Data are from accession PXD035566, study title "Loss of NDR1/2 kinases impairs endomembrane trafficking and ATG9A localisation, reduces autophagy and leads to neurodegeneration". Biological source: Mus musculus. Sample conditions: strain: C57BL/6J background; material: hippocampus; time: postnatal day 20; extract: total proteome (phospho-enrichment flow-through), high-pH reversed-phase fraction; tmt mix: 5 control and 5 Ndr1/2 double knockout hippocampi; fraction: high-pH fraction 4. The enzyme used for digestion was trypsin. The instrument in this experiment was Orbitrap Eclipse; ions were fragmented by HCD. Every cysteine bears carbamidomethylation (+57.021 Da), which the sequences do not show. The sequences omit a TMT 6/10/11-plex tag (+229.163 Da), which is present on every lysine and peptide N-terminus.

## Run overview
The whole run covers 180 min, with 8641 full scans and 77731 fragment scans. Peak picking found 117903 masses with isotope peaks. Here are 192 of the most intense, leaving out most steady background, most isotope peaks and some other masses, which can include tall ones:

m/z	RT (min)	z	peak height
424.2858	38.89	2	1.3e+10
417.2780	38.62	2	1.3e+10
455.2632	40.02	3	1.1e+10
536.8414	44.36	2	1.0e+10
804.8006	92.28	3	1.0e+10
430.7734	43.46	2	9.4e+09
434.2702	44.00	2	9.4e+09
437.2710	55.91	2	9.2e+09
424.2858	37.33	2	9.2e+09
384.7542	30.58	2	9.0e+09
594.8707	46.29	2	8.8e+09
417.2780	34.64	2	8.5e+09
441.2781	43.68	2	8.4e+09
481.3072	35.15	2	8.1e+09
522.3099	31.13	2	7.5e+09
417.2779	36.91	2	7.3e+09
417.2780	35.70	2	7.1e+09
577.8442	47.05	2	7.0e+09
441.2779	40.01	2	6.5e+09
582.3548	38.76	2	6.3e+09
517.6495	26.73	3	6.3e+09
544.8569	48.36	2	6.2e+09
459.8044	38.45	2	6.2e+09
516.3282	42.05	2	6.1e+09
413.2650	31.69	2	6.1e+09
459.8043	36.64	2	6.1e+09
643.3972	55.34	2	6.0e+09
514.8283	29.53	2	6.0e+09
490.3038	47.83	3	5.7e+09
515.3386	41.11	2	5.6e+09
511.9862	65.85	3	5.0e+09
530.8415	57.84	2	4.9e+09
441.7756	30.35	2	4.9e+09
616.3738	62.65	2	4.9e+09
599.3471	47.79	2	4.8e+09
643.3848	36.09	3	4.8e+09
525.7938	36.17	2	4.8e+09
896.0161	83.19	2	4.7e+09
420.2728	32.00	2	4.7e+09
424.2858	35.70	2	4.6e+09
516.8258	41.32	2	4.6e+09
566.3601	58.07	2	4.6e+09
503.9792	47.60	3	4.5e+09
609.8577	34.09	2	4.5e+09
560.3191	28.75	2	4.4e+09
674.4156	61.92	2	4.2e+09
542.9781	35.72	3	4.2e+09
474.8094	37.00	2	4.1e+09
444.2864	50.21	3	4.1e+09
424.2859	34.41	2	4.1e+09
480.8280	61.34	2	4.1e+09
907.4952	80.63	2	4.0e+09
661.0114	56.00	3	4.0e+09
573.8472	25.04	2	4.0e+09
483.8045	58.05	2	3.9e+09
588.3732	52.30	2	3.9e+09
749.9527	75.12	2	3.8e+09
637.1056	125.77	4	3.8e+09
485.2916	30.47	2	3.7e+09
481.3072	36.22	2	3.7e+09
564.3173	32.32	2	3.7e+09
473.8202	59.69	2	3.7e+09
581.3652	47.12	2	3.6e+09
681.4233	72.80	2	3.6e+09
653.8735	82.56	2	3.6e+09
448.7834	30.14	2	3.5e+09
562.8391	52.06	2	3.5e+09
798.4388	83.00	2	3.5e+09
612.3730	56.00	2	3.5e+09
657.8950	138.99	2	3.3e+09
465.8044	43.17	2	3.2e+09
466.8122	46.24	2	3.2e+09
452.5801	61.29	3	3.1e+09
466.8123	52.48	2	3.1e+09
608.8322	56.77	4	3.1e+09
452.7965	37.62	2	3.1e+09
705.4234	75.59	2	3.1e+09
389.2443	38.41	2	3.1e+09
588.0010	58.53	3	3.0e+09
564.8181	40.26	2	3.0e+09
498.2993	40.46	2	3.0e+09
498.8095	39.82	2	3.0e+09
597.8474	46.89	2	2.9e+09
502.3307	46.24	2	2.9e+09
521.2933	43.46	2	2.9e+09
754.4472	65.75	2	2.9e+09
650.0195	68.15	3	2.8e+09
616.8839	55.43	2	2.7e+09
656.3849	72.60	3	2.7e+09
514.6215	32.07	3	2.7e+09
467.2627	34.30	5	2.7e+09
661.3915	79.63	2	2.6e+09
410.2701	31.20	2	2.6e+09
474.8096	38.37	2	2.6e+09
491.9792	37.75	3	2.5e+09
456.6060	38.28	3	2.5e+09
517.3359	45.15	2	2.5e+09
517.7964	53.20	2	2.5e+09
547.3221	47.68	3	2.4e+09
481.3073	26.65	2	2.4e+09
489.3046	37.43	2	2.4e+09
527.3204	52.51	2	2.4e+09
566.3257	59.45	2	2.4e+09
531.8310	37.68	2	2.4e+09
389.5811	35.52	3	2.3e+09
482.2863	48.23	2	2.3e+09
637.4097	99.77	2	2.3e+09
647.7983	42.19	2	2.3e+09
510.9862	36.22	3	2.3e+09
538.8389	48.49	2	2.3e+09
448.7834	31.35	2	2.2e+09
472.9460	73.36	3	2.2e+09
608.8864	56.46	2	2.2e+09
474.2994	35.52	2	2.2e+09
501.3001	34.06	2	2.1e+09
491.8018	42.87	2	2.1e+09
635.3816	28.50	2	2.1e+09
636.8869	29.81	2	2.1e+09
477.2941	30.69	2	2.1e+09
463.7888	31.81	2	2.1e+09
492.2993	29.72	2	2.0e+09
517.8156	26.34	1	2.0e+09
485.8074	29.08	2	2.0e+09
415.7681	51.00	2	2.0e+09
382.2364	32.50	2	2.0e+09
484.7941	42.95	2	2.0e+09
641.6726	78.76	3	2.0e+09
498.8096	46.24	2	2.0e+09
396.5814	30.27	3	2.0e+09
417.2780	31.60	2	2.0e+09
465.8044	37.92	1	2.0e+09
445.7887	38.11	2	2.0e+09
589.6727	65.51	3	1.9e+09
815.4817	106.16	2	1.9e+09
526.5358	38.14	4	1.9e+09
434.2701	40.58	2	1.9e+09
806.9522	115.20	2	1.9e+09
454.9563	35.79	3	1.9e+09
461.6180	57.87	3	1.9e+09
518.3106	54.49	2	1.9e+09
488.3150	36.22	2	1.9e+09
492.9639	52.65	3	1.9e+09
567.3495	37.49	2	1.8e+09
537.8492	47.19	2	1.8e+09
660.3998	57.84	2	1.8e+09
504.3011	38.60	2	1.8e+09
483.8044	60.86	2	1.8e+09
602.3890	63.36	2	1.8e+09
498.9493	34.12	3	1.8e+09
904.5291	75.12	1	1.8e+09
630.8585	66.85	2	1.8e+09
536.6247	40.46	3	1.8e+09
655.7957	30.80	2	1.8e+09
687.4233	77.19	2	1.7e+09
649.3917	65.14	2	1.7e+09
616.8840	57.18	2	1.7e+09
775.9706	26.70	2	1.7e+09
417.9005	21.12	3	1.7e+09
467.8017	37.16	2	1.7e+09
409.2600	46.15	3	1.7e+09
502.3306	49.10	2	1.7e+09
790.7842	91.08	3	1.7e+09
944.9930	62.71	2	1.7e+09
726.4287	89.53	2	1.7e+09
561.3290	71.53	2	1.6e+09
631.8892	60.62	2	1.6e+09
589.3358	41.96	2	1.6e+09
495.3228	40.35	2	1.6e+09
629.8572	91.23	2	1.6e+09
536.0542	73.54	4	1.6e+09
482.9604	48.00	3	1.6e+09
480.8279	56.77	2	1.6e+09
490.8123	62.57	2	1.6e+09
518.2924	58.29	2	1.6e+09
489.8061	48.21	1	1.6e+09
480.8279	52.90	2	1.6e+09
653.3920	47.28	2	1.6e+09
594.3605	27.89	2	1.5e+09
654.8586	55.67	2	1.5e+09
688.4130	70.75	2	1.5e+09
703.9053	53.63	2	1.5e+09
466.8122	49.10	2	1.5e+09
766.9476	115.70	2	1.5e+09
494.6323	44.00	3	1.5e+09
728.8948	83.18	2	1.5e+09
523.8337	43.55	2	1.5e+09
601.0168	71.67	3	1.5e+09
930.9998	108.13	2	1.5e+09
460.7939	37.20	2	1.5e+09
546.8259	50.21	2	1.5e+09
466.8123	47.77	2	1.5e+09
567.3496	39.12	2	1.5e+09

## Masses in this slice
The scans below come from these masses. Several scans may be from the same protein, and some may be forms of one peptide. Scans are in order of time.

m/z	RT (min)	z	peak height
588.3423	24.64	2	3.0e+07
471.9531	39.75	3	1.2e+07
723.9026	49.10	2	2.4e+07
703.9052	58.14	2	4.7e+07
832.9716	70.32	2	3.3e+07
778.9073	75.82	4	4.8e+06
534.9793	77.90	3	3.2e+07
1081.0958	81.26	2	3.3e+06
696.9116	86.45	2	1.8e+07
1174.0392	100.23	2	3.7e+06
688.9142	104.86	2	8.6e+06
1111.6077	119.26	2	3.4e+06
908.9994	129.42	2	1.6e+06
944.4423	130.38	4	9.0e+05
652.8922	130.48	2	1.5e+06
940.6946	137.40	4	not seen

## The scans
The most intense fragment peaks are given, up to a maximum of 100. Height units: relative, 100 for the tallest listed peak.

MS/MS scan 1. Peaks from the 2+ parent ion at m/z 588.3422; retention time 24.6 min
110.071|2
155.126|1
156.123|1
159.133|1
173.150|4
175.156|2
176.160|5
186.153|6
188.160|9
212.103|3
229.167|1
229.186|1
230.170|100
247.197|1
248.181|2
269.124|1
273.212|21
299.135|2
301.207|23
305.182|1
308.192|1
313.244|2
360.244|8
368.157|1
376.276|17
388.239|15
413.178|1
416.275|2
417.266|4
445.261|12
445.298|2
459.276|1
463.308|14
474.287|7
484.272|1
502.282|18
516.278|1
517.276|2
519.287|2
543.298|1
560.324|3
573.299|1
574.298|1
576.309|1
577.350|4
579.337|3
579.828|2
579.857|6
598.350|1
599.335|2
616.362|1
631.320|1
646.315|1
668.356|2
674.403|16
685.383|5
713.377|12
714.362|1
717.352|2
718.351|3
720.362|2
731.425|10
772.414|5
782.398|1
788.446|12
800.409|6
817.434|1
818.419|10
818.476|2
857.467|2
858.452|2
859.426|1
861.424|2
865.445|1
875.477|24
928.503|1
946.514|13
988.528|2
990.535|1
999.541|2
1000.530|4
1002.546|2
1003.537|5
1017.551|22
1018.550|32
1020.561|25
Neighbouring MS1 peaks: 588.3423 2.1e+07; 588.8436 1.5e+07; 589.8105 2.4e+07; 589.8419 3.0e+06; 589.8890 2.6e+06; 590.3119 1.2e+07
Shortlist: {"ASGGPNSK": "99%"}
From: Adenylate cyclase type 9 (Adcy9, P51830)
Fragment ions: cleaved tag = 230.17, y7 = 875.48, b1 = 301.21, a1 = 273.21, b4 = 502.28, y1 = 376.28, y4 = 674.40, b2 = 388.24, y2 = 463.31, y6 = 788.45, b3 = 445.26, b6 = 713.38, y5 = 731.43, a2 = 360.24, a4 = 474.29, b7 = 800.41, a7 = 772.41, a6 = 685.38, y3 = 577.35, a3 = 417.27, PN internal = 212.10, y3-NH3 = 560.32, prec-H2O^2+ = 579.34, y7-H2O = 857.47, PNS internal = 299.14, prec-NH3^2+ = 579.83, y7-NH3 = 858.45, b5 = 599.34, y2-H2O = 445.30, GPN internal = 269.12, b7-H2O = 782.40, b4-H2O = 484.27

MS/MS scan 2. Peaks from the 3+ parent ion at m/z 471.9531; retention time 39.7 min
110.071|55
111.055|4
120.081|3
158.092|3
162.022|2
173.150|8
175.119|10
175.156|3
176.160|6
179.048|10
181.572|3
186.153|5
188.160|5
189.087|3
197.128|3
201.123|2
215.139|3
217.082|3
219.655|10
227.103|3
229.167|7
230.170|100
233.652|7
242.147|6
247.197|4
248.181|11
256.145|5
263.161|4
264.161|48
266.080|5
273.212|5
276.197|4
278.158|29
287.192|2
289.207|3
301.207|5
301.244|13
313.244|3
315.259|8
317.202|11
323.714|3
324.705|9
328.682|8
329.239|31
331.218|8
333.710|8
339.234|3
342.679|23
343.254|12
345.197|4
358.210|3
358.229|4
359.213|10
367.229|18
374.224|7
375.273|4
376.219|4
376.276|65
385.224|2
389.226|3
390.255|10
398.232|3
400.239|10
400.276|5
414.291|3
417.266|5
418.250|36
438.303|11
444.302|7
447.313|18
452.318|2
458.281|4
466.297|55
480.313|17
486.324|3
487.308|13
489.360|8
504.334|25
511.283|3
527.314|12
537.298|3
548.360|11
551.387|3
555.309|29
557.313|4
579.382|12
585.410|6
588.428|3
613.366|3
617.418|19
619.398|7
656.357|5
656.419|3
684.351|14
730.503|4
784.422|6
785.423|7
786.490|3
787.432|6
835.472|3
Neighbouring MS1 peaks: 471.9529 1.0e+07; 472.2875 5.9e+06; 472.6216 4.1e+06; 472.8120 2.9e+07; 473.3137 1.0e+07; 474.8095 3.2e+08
Shortlist: {"VHISEATAK": "98%"}
From: Adenylate cyclase type 9 (Adcy9, P51830)
Fragment ions: cleaved tag = 230.17, y1 = 376.28, b2 = 466.30, immonium H = 110.07, b1 = 329.24, y2 = 447.31, a1 = 301.24, b3 = 579.38, y3 = 548.36, a2 = 438.30, b4-H2O^2+ = 324.71, b4^2+ = 333.71, b2^2+ = 233.65, y4 = 619.40, y6 = 835.47, b5^2+ = 398.23, b5-H2O^2+ = 389.23, a3 = 551.39
Likely interfering peptide: STHEILQK/3 at m/z 471.95, with b2 = 418.25, y2 = 504.33, b3 = 555.31, y3 = 617.42, b4 = 684.35, y4 = 730.50

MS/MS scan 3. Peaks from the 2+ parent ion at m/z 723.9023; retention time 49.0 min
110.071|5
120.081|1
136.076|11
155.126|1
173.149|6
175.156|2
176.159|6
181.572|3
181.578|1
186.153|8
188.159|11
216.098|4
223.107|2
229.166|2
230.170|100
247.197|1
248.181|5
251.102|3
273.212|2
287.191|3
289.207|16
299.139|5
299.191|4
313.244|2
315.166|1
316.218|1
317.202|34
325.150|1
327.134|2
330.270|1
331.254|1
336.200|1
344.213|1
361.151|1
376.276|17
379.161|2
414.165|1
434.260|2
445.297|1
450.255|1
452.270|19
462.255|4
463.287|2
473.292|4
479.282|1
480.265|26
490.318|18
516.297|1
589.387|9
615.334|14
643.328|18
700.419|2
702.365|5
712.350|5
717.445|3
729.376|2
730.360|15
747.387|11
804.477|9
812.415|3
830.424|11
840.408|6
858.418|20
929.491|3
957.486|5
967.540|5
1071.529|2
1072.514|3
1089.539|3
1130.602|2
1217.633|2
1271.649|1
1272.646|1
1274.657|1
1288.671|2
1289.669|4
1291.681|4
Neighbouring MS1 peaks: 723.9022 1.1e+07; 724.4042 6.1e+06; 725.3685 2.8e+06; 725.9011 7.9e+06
Shortlist: {"SYYSQVNK": "99%"}
From: Protein SCAI (Scai, Q8C8N2)
Fragment ions: cleaved tag = 230.17, b1 = 317.20, b2 = 480.27, b5 = 858.42, a2 = 452.27, b3 = 643.33, y2 = 490.32, y1 = 376.28, a1 = 289.21, b4 = 730.36, a3 = 615.33, immonium Y = 136.08, a5 = 830.42, y5 = 804.48, y3 = 589.39, b5-H2O = 840.41, a4 = 702.37, YY-CO internal = 299.14, b4-H2O = 712.35, b6 = 957.49, y6 = 967.54, SQ internal = 216.10, b2-H2O = 462.26, y2-NH3 = 473.29, y4 = 717.45, a6 = 929.49, YS internal = 251.10, y4-NH3 = 700.42, b7 = 1071.53, YY internal = 327.13, y7 = 1130.60, YS-CO internal = 223.11, YSQ internal = 379.16, SQV internal = 315.17, YYS internal = 414.17, YSQ-H2O internal = 361.15

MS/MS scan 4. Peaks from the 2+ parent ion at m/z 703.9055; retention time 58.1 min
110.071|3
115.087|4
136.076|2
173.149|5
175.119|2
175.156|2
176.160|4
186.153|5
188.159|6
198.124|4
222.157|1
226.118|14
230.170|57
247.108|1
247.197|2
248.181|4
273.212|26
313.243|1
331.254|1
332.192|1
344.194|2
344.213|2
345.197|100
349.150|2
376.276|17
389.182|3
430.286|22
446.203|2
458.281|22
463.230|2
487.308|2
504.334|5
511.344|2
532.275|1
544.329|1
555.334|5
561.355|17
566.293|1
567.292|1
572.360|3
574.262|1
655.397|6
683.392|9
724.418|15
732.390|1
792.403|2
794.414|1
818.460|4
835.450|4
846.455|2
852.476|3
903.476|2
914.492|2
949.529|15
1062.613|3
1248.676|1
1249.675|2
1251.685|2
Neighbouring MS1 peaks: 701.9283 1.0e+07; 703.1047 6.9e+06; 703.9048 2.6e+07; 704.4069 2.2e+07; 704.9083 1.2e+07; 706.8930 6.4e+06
Shortlist: {"DLPQYGQK": "99%"}
From: Protein SCAI (Scai, Q8C8N2)
Fragment ions: b1 = 345.20, cleaved tag = 230.17, a2 = 430.29, b2 = 458.28, y1 = 376.28, y3 = 561.36, y6 = 949.53, y4 = 724.42, PQ internal = 226.12, b4 = 683.39, a4 = 655.40, y2 = 504.33, b3 = 555.33, a5 = 818.46, PQ-CO internal = 198.12, y5-NH3 = 835.45, y5 = 852.48, y7 = 1062.61, PQY internal = 389.18, immonium Y = 136.08, b5 = 846.46, y2-NH3 = 487.31, b6 = 903.48, QYG internal = 349.15, PQYG internal = 446.20, y3-NH3 = 544.33, PQYGQ internal = 574.26

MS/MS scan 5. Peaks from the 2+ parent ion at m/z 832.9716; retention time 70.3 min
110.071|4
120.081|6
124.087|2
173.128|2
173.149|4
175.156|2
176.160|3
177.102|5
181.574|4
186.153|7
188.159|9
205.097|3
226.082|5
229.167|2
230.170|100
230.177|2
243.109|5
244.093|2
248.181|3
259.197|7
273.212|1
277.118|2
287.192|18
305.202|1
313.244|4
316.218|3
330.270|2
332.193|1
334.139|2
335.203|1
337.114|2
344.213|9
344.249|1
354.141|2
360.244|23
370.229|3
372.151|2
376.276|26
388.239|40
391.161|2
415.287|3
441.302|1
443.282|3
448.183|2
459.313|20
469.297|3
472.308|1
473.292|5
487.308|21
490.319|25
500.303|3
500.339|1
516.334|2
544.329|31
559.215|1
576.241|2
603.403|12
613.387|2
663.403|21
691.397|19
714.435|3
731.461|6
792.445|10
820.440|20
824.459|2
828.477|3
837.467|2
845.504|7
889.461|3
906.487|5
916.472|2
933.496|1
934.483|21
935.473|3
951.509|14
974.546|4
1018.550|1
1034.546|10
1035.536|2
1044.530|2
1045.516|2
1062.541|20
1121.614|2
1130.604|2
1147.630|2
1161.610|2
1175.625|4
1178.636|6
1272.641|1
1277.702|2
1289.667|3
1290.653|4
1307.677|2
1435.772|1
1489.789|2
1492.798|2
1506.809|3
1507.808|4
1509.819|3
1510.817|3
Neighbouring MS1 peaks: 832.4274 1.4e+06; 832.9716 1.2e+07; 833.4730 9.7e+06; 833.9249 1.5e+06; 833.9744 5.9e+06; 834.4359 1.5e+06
Shortlist: {"GTVGFENQINK": "99%"}
From: Glutamate decarboxylase 1 (Gad1, P48318)
Fragment ions: cleaved tag = 230.17, b2 = 388.24, b4 = 544.33, y1 = 376.28, y2 = 490.32, a2 = 360.24, a5 = 663.40, b3 = 487.31, b7 = 934.48, b6 = 820.44, b8 = 1062.54, a3 = 459.31, b5 = 691.40, b1 = 287.19, y3 = 603.40, a8 = 1034.55, a6 = 792.45, y5 = 845.50, a1 = 259.20, y8 = 1178.64, immonium F = 120.08, y4 = 731.46, NQ internal = 243.11, a7 = 906.49, y2-NH3 = 473.29, GF-CO internal = 177.10, EN-H2O internal = 226.08, b9 = 1175.63, y6 = 974.55, b2-H2O = 370.23, y4-NH3 = 714.44, GF internal = 205.10, b10 = 1289.67, y5-NH3 = 828.48, b3-H2O = 469.30, EN internal = 244.09, ENQ-H2O internal = 354.14, a9 = 1147.63, FE internal = 277.12, ENQ internal = 372.15, y7 = 1121.61, GFEN internal = 448.18, y9 = 1277.70, prec-NH3^2+ = 824.46, GFE internal = 334.14, y8-NH3 = 1161.61, a4 = 516.33, b8-H2O = 1044.53, b7-H2O = 916.47, b8-NH3 = 1045.52, FEN internal = 391.16, y2-H2O = 472.31, b10-NH3 = 1272.64

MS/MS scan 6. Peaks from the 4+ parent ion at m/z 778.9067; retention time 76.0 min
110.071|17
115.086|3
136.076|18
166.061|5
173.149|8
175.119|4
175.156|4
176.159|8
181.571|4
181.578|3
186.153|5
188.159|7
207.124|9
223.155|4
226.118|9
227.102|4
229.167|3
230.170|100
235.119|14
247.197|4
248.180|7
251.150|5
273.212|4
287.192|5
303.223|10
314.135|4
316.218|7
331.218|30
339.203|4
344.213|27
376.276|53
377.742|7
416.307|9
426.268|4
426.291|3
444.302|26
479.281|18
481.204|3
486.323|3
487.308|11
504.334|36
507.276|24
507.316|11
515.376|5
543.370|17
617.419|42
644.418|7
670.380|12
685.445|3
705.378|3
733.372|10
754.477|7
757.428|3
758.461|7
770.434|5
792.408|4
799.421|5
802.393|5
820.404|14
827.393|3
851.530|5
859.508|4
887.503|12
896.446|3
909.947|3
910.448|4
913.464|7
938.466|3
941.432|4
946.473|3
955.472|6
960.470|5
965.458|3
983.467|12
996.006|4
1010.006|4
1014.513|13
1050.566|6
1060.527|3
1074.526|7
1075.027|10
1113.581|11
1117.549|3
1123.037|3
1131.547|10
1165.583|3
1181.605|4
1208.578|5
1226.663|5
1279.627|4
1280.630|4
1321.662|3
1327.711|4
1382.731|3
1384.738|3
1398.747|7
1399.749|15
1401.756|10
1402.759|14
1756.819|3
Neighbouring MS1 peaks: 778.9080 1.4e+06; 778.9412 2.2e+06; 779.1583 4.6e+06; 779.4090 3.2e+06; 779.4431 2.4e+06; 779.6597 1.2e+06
Shortlist: {"NYPESYPQLPRDETVENPHLQK": "99%"}
From: Protein SCAI (Scai, Q8C8N2)
Fragment ions: cleaved tag = 230.17, y1 = 376.28, y3 = 617.42, y2 = 504.33, b1 = 344.21, b2 = 507.28, a2 = 479.28, immonium Y = 136.08, immonium H = 110.07, b5 = 820.40, b6 = 983.47, y2-NH3 = 487.31, b4 = 733.37, b16^2+ iso1 = 1075.03, b17^2+ = 1131.55, y4 = 754.48, a1 = 316.22, y4^2+ = 377.74, b16^2+ = 1074.53, a6 = 955.47, b5-H2O = 802.39, b14^2+ = 960.47, y5 = 851.53, b8 = 1208.58, b13^2+ iso1 = 910.45, PES internal = 314.14, a5 = 792.41, y5^2+ = 426.27, PQL internal = 339.20, b15^2+ = 1010.01, y2-H2O = 486.32, b6-H2O = 965.46, a4 = 705.38, b9 = 1321.66, b17-NH3^2+ = 1123.04, b13^2+ = 909.95

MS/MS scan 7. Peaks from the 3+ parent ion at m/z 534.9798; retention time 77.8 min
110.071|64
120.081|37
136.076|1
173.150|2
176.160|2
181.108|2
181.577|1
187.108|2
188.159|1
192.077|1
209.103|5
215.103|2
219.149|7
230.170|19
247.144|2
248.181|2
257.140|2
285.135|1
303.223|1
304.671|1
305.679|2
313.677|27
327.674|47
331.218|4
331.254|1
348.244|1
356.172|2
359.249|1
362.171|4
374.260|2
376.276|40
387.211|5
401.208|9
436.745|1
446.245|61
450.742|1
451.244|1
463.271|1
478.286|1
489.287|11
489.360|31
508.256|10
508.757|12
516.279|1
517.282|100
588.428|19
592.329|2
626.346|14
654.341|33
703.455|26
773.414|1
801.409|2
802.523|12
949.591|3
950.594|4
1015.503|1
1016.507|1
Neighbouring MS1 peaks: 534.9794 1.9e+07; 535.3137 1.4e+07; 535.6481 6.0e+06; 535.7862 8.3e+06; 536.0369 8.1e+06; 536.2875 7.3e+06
Shortlist: {"TDAHFVDVIK": "99%"}
From: Adenylate cyclase type 9 (Adcy9, P51830)
Fragment ions: b3 = 517.28, immonium H = 110.07, b2 = 446.25, b4^2+ = 327.67, y1 = 376.28, immonium F = 120.08, b4 = 654.34, y2 = 489.36, y4 = 703.46, cleaved tag = 230.17, y3 = 588.43, a4 = 626.35, y5 = 802.52, b7^2+ iso1 = 508.76, a3 = 489.29, b7^2+ = 508.26, b5^2+ = 401.21, FV-CO internal = 219.15, AH internal = 209.10, FVD internal = 362.17, b1 = 331.22, y6 iso1 = 950.59, y6 = 949.59, FV internal = 247.14, VD-CO internal = 187.11, VD internal = 215.10, AH-CO internal = 181.11, AHF internal = 356.17, b5 = 801.41, HF-CO internal = 257.14, HF internal = 285.14, a1 = 303.22, b7 iso1 = 1016.51, b7 = 1015.50, b6^2+ = 450.74, a5 = 773.41, y1-NH3 = 359.25

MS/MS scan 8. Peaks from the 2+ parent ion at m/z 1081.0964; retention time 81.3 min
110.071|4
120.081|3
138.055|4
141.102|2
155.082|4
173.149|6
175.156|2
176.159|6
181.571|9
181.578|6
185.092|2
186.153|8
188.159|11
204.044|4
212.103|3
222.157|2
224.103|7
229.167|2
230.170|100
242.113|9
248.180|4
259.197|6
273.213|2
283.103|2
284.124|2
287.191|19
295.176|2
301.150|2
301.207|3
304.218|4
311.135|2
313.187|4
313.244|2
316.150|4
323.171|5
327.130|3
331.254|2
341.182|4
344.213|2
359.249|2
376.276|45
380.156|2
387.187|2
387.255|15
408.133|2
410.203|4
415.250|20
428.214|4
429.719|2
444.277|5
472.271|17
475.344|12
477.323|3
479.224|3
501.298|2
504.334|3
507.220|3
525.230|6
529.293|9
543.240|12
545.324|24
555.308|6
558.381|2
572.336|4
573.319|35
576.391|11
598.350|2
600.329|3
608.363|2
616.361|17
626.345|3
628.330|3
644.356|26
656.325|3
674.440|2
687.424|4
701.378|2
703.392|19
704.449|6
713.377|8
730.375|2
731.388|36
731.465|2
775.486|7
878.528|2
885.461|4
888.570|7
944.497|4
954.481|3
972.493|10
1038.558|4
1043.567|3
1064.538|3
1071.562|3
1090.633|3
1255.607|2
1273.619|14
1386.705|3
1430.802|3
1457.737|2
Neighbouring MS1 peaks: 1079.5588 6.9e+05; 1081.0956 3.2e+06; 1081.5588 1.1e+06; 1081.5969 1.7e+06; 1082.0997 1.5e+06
Shortlist: {"GQGTASPGSVSDLAQTVK": "99%"}
From: Adenylate cyclase type 9 (Adcy9, P51830)
Fragment ions: cleaved tag = 230.17, y1 = 376.28, b6 = 731.39, b4 = 573.32, b5 = 644.36, a4 = 545.32, b2 = 415.25, a6 = 703.39, b1 = 287.19, a5 = 616.36, b3 = 472.27, a2 = 387.26, b12 = 1273.62, PGSVSD internal = 543.24, y2 = 475.34, y3 = 576.39, b9 = 972.49, SPG internal = 242.11, b6-H2O = 713.38, SPG-H2O internal = 224.10, y6 = 888.57, y5 = 775.49, b4-H2O = 555.31, y4 = 704.45, a1 = 259.20, a3 = 444.28, a9 = 944.50, b8 = 885.46, PG internal = 155.08, LAQ internal = 313.19, SDL internal = 316.15, PGSV internal = 341.18, DLAQ internal = 428.21, y4-NH3 = 687.42, b5-H2O = 626.35, b9-H2O = 954.48, y12 = 1430.80, a10 = 1043.57, y8 = 1090.63, b13 = 1386.71, b10 = 1071.56, b14 = 1457.74, SP internal = 185.09, y1-NH3 = 359.25, SDLA internal = 387.19, AQT internal = 301.15, b12-H2O = 1255.61, y3-H2O = 558.38

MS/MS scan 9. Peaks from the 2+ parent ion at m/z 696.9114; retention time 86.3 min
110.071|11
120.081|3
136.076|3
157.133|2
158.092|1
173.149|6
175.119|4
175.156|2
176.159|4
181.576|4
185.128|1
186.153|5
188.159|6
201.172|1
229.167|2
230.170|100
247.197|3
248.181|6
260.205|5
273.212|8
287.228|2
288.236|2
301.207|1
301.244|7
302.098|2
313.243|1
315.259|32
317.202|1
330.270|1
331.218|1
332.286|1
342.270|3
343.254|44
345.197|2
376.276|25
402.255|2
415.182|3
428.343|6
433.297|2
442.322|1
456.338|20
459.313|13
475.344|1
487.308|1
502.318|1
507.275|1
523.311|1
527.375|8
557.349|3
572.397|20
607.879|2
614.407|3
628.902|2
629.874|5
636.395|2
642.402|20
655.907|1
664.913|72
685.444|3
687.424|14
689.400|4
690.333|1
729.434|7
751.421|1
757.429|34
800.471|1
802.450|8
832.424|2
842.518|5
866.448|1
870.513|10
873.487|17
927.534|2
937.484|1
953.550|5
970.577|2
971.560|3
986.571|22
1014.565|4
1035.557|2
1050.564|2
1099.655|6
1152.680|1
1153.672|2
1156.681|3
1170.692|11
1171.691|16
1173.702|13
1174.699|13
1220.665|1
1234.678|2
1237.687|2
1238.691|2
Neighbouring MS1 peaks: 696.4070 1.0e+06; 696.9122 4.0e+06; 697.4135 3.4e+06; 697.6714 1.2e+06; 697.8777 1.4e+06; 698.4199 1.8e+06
Shortlist: {"IIADDLM[Oxidation]K": "99%"}
From: Adenylate cyclase type 9 (Adcy9, P51830)
Fragment ions: cleaved tag = 230.17, prec-CH4SO^2+ = 664.91, b1 = 343.25, b5 = 757.43, a1 = 315.26, y1 = 376.28, y7-CH4SO = 986.57, y3-CH4SO = 572.40, b4 = 642.40, b2 = 456.34, y6-CH4SO = 873.49, y4-CH4SO = 687.42, y2-CH4SO = 459.31, b6 = 870.51, y5-CH4SO = 802.45, b3 = 527.38, a5 = 729.43, a2 = 428.34, a6 = 842.52, b7-CH4SO = 953.55, a4 = 614.41, IADD internal = 415.18, y3 = 636.40, y7 = 1050.56, ADD internal = 302.10, y2 = 523.31, y4 = 751.42, y5 = 866.45, y6 = 937.48

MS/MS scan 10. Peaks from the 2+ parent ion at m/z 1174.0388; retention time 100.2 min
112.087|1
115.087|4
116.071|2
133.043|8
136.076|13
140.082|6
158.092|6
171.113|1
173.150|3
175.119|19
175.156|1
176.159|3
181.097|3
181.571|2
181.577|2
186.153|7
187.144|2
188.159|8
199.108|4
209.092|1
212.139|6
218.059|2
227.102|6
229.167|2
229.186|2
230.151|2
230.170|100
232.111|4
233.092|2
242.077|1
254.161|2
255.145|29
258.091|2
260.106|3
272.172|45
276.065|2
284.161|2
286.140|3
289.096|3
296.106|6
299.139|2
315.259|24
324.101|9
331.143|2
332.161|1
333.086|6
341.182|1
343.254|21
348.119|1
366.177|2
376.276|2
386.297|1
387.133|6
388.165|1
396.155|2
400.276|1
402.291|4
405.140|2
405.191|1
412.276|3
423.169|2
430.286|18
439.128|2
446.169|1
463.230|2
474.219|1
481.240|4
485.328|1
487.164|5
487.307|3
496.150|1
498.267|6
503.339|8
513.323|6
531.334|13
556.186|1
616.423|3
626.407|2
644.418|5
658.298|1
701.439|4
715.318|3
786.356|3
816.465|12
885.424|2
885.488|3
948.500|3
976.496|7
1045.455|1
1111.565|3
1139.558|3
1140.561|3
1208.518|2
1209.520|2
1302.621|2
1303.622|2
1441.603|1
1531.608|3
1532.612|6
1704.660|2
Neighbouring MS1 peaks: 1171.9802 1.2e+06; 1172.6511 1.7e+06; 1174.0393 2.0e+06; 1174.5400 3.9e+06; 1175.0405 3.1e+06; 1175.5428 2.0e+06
Shortlist: {"ISTLGDCYYCVAGCPEPR": "99%"}
From: Adenylate cyclase type 9 (Adcy9, P51830)
Fragment ions: cleaved tag = 230.17, y2 = 272.17, y2-NH3 = 255.15, a1 = 315.26, b1 = 343.25, y1 = 175.12, b2 = 430.29, immonium Y = 136.08, b3 = 531.33, b6 = 816.47, CY internal = 324.10, immonium C(cam) = 133.04, a3 = 503.34, b7 = 976.50, y4 = 498.27, CY-CO internal = 296.11, b3-H2O = 513.32, y1-NH3 = 158.09, PE internal = 227.10, GDC internal = 333.09, CPE internal = 387.13, b4 = 644.42, CYY internal = 487.16, PE-CO internal = 199.11, a2 = 402.29, y4-NH3 = 481.24, CV-CO internal = 232.11, b5 = 701.44, a7 = 948.50, a8 = 1111.57, CV internal = 260.11, b8 iso1 = 1140.56, b8 = 1139.56, b2-H2O = 412.28, y7 = 786.36, a4 = 616.42, AGC internal = 289.10, y12 = 1531.61, LGD internal = 286.14, y6 = 715.32, CVA internal = 331.14, DC internal = 276.07, y8 = 885.42, y2-H2O = 254.16, GC internal = 218.06, DCY internal = 439.13, b9 iso1 = 1303.62, b9 = 1302.62, CP internal = 258.09, y10 iso1 = 1209.52, y10 = 1208.52, YCV internal = 423.17, b4-H2O = 626.41, immonium R-NH3 = 112.09, CVAG internal = 388.17, GDCY internal = 496.15, y5 = 658.30, PE-H2O internal = 209.09, LG internal = 171.11, y9 = 1045.46, LGDC internal = 446.17

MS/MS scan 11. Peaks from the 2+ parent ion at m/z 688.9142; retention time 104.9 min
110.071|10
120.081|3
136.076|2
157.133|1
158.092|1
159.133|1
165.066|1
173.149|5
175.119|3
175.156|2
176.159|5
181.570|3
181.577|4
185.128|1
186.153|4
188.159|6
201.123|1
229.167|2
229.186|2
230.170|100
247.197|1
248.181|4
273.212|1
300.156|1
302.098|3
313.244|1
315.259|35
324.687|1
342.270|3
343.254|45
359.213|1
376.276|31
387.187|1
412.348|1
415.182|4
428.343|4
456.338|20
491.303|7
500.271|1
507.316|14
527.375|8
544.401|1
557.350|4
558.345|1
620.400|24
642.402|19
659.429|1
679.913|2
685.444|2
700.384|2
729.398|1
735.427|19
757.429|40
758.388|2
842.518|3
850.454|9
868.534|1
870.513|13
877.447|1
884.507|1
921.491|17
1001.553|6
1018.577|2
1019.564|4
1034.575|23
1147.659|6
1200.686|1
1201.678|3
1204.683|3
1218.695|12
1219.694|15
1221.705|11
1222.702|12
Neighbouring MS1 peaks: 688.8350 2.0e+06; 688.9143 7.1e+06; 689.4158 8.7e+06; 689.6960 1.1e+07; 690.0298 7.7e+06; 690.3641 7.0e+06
Compared with scan 9, this peptide measures about 15.99 Da lighter. The peaks in common include that scan's b1, b2, b3, b4, b5, b6 and y1. Moved by the same mass: scan 9's y2 to 507.32, y3 to 620.40, y4 to 735.43, y5 to 850.45, y6 to 921.49.
Shortlist: {"IIADDLMK": "99%"}
From: Adenylate cyclase type 9 (Adcy9, P51830)
Fragment ions: cleaved tag = 230.17, b1 = 343.25, b5 = 757.43, a1 = 315.26, y1 = 376.28, y3 = 620.40, y7 = 1034.58, b2 = 456.34, b4 = 642.40, y4 = 735.43, y6 = 921.49, y2 = 507.32, b6 = 870.51, y5 = 850.45, b3 = 527.38, b7 = 1001.55, IADD internal = 415.18, a2 = 428.34, a6 = 842.52, ADD internal = 302.10, prec-H2O^2+ = 679.91, IAD internal = 300.16, IA-CO internal = 157.13, IA internal = 185.13, y4-H2O^2+ = 359.21

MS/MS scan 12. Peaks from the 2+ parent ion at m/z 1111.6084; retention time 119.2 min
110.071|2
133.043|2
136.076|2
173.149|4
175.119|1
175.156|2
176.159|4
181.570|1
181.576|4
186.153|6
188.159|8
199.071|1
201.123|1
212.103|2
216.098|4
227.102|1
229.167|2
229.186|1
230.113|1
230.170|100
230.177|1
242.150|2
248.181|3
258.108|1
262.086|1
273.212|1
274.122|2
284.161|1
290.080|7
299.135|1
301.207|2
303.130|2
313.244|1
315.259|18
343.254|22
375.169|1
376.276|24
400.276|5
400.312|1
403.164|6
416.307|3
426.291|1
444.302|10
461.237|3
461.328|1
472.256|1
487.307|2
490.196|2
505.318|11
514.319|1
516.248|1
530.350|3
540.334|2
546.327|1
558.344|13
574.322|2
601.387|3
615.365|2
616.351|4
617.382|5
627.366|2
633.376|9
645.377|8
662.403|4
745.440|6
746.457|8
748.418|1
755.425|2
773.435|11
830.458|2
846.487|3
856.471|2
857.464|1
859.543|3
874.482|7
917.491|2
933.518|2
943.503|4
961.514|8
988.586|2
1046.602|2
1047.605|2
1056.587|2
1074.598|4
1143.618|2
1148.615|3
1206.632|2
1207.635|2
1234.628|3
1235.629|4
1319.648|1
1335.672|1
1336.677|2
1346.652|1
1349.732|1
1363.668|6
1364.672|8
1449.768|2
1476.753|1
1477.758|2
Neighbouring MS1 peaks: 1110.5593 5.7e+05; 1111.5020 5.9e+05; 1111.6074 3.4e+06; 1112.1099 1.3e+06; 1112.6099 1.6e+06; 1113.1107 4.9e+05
Shortlist: {"LTNSQTSLCEILQEK": "99%"}
From: Adenylate cyclase type 9 (Adcy9, P51830)
Fragment ions: cleaved tag = 230.17, y1 = 376.28, b1 = 343.25, a1 = 315.26, b3 = 558.34, y2 = 505.32, b5 = 773.44, b2 = 444.30, y3 = 633.38, y4 = 746.46, b4 = 645.38, b7 = 961.51, b10 iso1 = 1364.67, b6 = 874.48, CE internal = 290.08, LCE internal = 403.16, b10 = 1363.67, a5 = 745.44, a4 = 617.38, b7-H2O = 943.50, b8 = 1074.60, b9 iso1 = 1235.63, TN internal = 216.10, y3-NH3 = 616.35, a3 = 530.35, a2 = 416.31, b9 = 1234.63, y7 = 1148.62, a6 = 846.49, y5 = 859.54, b6-H2O = 856.47, a7 = 933.52, immonium C(cam) = 133.04, b8-H2O = 1056.59, b11 iso1 = 1477.76, a8 iso1 = 1047.61, b5-H2O = 755.43, LC internal = 274.12, a8 = 1046.60, y10 = 1449.77, y3-H2O = 615.37, y2-H2O = 487.31, SLCE internal = 490.20, b3-H2O = 540.33, b4-H2O = 627.37, TNS internal = 303.13, y6 = 988.59, QT-H2O internal = 212.10, LQ internal = 242.15, a9 = 1206.63, QT internal = 230.11, b10-NH3 = 1346.65, LCEI internal = 516.25, b2-H2O = 426.29, a10 = 1335.67, b11 = 1476.75, QE internal = 258.11, CE-CO internal = 262.09, SL internal = 201.12

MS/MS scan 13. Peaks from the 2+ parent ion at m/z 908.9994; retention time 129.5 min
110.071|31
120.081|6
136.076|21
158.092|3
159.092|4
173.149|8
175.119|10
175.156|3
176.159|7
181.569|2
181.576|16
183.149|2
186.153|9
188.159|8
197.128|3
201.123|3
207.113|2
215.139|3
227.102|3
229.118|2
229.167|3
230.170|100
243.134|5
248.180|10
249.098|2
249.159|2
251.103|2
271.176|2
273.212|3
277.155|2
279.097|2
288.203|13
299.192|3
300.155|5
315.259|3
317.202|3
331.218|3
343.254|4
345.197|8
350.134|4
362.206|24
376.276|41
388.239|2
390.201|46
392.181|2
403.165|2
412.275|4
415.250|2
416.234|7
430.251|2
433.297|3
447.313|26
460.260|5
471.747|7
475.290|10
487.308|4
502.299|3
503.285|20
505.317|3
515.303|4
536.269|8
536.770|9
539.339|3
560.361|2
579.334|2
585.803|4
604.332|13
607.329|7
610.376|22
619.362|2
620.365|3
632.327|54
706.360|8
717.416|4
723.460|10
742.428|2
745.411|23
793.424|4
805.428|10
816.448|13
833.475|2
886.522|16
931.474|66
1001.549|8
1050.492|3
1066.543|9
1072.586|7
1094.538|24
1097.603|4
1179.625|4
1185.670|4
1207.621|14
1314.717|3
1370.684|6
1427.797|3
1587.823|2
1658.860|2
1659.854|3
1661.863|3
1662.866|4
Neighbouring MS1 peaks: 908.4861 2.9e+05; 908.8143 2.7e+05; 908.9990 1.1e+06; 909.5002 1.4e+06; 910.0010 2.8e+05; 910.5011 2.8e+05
Shortlist: {"CLELADYLYAK": "99%"}
From: Glutamate decarboxylase 1 (Gad1, P48318)
Fragment ions: cleaved tag = 230.17, b6 = 931.47, b3 = 632.33, b1 = 390.20, y1 = 376.28, y2 = 447.31, b7 = 1094.54, a1 = 362.21, b4 = 745.41, y3 = 610.38, immonium Y = 136.08, b2 = 503.29, y5 = 886.52, b8 = 1207.62, b5 = 816.45, a3 = 604.33, y4 = 723.46, a2 = 475.29, a7 = 1066.54, y6 = 1001.55, y7 = 1072.59, b9 = 1370.68, LAD internal = 300.16, LE internal = 243.13, y8 = 1185.67, a4 = 717.42, ADY internal = 350.13, a8 = 1179.63, LE-CO internal = 215.14, y9 = 1314.72, y10 = 1427.80, YL-CO internal = 249.16, DY-CO internal = 251.10, YL internal = 277.16, DY internal = 279.10, DYL internal = 392.18

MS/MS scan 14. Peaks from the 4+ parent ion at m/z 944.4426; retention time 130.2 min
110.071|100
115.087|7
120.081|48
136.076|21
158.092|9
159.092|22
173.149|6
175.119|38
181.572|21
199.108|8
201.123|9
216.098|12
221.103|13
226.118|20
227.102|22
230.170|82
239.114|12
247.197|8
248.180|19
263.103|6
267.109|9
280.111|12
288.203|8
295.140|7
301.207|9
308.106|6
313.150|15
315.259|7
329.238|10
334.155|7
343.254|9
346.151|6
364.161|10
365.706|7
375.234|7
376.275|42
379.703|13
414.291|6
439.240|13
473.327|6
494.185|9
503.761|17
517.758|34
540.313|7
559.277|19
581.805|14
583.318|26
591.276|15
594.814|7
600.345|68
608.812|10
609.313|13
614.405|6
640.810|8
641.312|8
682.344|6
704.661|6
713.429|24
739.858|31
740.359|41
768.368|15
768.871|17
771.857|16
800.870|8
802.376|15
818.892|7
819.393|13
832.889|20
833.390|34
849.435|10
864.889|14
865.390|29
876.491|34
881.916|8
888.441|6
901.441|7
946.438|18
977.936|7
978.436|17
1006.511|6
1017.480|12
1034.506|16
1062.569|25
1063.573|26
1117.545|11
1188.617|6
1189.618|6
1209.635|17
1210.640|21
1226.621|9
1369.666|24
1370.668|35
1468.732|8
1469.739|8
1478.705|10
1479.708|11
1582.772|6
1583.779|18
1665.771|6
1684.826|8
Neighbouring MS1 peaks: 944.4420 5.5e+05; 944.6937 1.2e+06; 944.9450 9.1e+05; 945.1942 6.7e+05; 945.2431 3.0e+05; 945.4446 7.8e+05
Shortlist: {"NREEFEM[Oxidation]VFDGEPEHTNVCFWYIPQSLR": "99%"}
From: Glutamate decarboxylase 1 (Gad1, P48318)
Fragment ions: immonium H = 110.07, cleaved tag = 230.17, y5 = 600.35, immonium F = 120.08, y1 = 175.12, y10 iso1 = 1370.67, y7 = 876.49, b6^2+ = 517.76, y8 iso1 = 1063.57, y5-NH3 = 583.32, y8 = 1062.57, y6 = 713.43, y10 = 1369.67, immonium W = 159.09, y9 iso1 = 1210.64, immonium Y = 136.08, y9 = 1209.64, b14^2+ iso1 = 978.44, b10^2+ = 771.86, b6 = 1034.51, b7^2+ = 591.28, PQS internal = 313.15, b12^2+ = 864.89, b4^2+ = 379.70, b6-NH3 = 1017.48, b10-CH4SO iso1 = 1479.71, b7-CH4SO = 1117.55, PEH internal = 364.16, b10-CH4SO = 1478.71, y1-NH3 = 158.09, CFW internal = 494.19, b8^2+ iso1 = 641.31, y11 iso1 = 1469.74, y11 = 1468.73, b8^2+ = 640.81, y2 = 288.20, y3 = 375.23, b14^2+ = 977.94, PQS-H2O internal = 295.14, PEH-H2O internal = 346.15, a6 = 1006.51, y12 = 1582.77, b5-NH3 = 888.44

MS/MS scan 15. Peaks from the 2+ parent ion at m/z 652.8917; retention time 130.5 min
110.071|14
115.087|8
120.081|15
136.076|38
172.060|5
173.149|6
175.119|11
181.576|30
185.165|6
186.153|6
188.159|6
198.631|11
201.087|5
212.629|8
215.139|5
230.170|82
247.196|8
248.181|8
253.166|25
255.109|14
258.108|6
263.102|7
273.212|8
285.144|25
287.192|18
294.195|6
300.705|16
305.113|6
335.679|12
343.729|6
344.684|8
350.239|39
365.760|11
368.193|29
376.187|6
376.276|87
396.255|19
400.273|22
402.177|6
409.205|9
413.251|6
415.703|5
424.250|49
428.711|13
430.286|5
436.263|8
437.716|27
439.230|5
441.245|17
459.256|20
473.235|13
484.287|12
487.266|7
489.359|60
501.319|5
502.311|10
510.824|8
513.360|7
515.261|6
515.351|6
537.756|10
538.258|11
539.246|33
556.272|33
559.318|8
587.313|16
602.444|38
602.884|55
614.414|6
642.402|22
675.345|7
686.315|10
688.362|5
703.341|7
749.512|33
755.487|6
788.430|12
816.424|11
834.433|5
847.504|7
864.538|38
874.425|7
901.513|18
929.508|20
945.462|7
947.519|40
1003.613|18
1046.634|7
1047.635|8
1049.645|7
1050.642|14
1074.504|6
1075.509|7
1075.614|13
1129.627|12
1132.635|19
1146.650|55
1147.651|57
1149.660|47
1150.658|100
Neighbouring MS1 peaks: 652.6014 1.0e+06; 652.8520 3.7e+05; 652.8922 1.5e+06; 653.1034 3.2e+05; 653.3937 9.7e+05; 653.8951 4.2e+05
Shortlist: no peptide assigned

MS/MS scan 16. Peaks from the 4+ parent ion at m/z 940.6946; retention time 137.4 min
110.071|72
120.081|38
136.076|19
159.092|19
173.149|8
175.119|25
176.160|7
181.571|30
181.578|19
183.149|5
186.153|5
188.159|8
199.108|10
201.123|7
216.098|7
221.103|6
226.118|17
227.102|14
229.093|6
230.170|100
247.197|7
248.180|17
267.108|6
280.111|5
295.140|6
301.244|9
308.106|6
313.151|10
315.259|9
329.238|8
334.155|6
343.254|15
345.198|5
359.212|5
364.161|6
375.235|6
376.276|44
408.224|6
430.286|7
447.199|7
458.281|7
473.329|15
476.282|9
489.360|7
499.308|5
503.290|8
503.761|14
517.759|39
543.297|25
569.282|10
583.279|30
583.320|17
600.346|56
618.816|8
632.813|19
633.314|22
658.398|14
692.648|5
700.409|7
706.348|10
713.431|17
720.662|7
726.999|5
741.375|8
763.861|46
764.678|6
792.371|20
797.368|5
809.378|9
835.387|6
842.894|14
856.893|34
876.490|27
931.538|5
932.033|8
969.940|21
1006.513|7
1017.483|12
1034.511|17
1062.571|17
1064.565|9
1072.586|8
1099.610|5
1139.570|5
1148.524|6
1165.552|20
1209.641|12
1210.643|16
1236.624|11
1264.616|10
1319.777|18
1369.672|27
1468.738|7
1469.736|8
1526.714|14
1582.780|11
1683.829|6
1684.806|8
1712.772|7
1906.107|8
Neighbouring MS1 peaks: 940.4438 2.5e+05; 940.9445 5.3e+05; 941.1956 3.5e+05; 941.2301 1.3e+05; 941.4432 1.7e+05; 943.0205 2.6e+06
Shortlist: {"NREEFEMVFDGEPEHTNVCFWYIPQSLR with an M+1 precursor": "99%"}
From: Glutamate decarboxylase 1 (Gad1, P48318)
Fragment ions: cleaved tag = 230.17, immonium H = 110.07, y5 = 600.35, b10^2+ = 763.86, b6^2+ = 517.76, immonium F = 120.08, b12^2+ = 856.89, b7^2+ = 583.28, y10 = 1369.67, y7 = 876.49, y1 = 175.12, b8^2+ iso1 = 633.31, b14^2+ = 969.94, b11^2+ = 792.37, b7 = 1165.55, immonium Y = 136.08, b8^2+ = 632.81, immonium W = 159.09, y6 = 713.43, y8 = 1062.57, b6 = 1034.51, y5-NH3 = 583.32, PQ internal = 226.12, y9 iso1 = 1210.64, b10 = 1526.71, EP internal = 227.10, b6-NH3 = 1017.48, y9 = 1209.64, a8 = 1236.62, y12 = 1582.78, PQS internal = 313.15, b8 = 1264.62, b9^2+ = 706.35, EP-CO internal = 199.11, y11 iso1 = 1469.74, b4-NH3 = 741.38, y4 = 503.29, SL internal = 201.12, b12 = 1712.77, TN internal = 216.10, a6 = 1006.51, y11 = 1468.74, CF internal = 308.11, y13 = 1683.83, PQS-H2O internal = 295.14, b7-NH3 = 1148.52, y3 = 375.24, EH internal = 267.11, FW internal = 334.16, PEH internal = 364.16, CF-CO internal = 280.11, b18^3+ = 797.37, b15^3+ = 692.65

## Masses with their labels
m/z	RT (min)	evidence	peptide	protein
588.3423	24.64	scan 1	ASGGPNSK	Adcy9
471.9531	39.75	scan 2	VHISEATAK	Adcy9
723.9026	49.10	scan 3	SYYSQVNK	Scai
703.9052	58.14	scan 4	DLPQYGQK	Scai
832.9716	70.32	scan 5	GTVGFENQINK	Gad1
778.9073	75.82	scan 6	NYPESYPQLPRDETVENPHLQK	Scai
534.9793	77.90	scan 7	TDAHFVDVIK	Adcy9
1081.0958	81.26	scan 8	GQGTASPGSVSDLAQTVK	Adcy9
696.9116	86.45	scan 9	IIADDLM[Oxidation]K	Adcy9
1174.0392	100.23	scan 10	ISTLGDCYYCVAGCPEPR	Adcy9
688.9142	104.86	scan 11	IIADDLMK	Adcy9
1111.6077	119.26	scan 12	LTNSQTSLCEILQEK	Adcy9
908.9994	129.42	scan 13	CLELADYLYAK	Gad1
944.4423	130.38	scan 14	NREEFEM[Oxidation]VFDGEPEHTNVCFWYIPQSLR	Gad1
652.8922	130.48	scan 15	unassigned	-
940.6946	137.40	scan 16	NREEFEMVFDGEPEHTNVCFWYIPQSLR with an M+1 precursor	Gad1

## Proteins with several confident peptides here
- Scans 1, 2, 7, 8, 9, 10, 11 and 12: 7 peptides of Adenylate cyclase type 9 (Adcy9, P51830). These scans cover residues 341-348, 438-455, 529-537, 605-622, 664-671, 685-699 and 724-733 of its 1353 residues.
- Scans 3, 4 and 6: 3 peptides of Protein SCAI (Scai, Q8C8N2). These scans cover residues 78-85, 161-168 and 562-583 of its 606 residues.
- Scans 5, 13, 14 and 16: 3 peptides of Glutamate decarboxylase 1 (Gad1, P48318). These scans cover residues 471-492 and 495-522 of its 593 residues.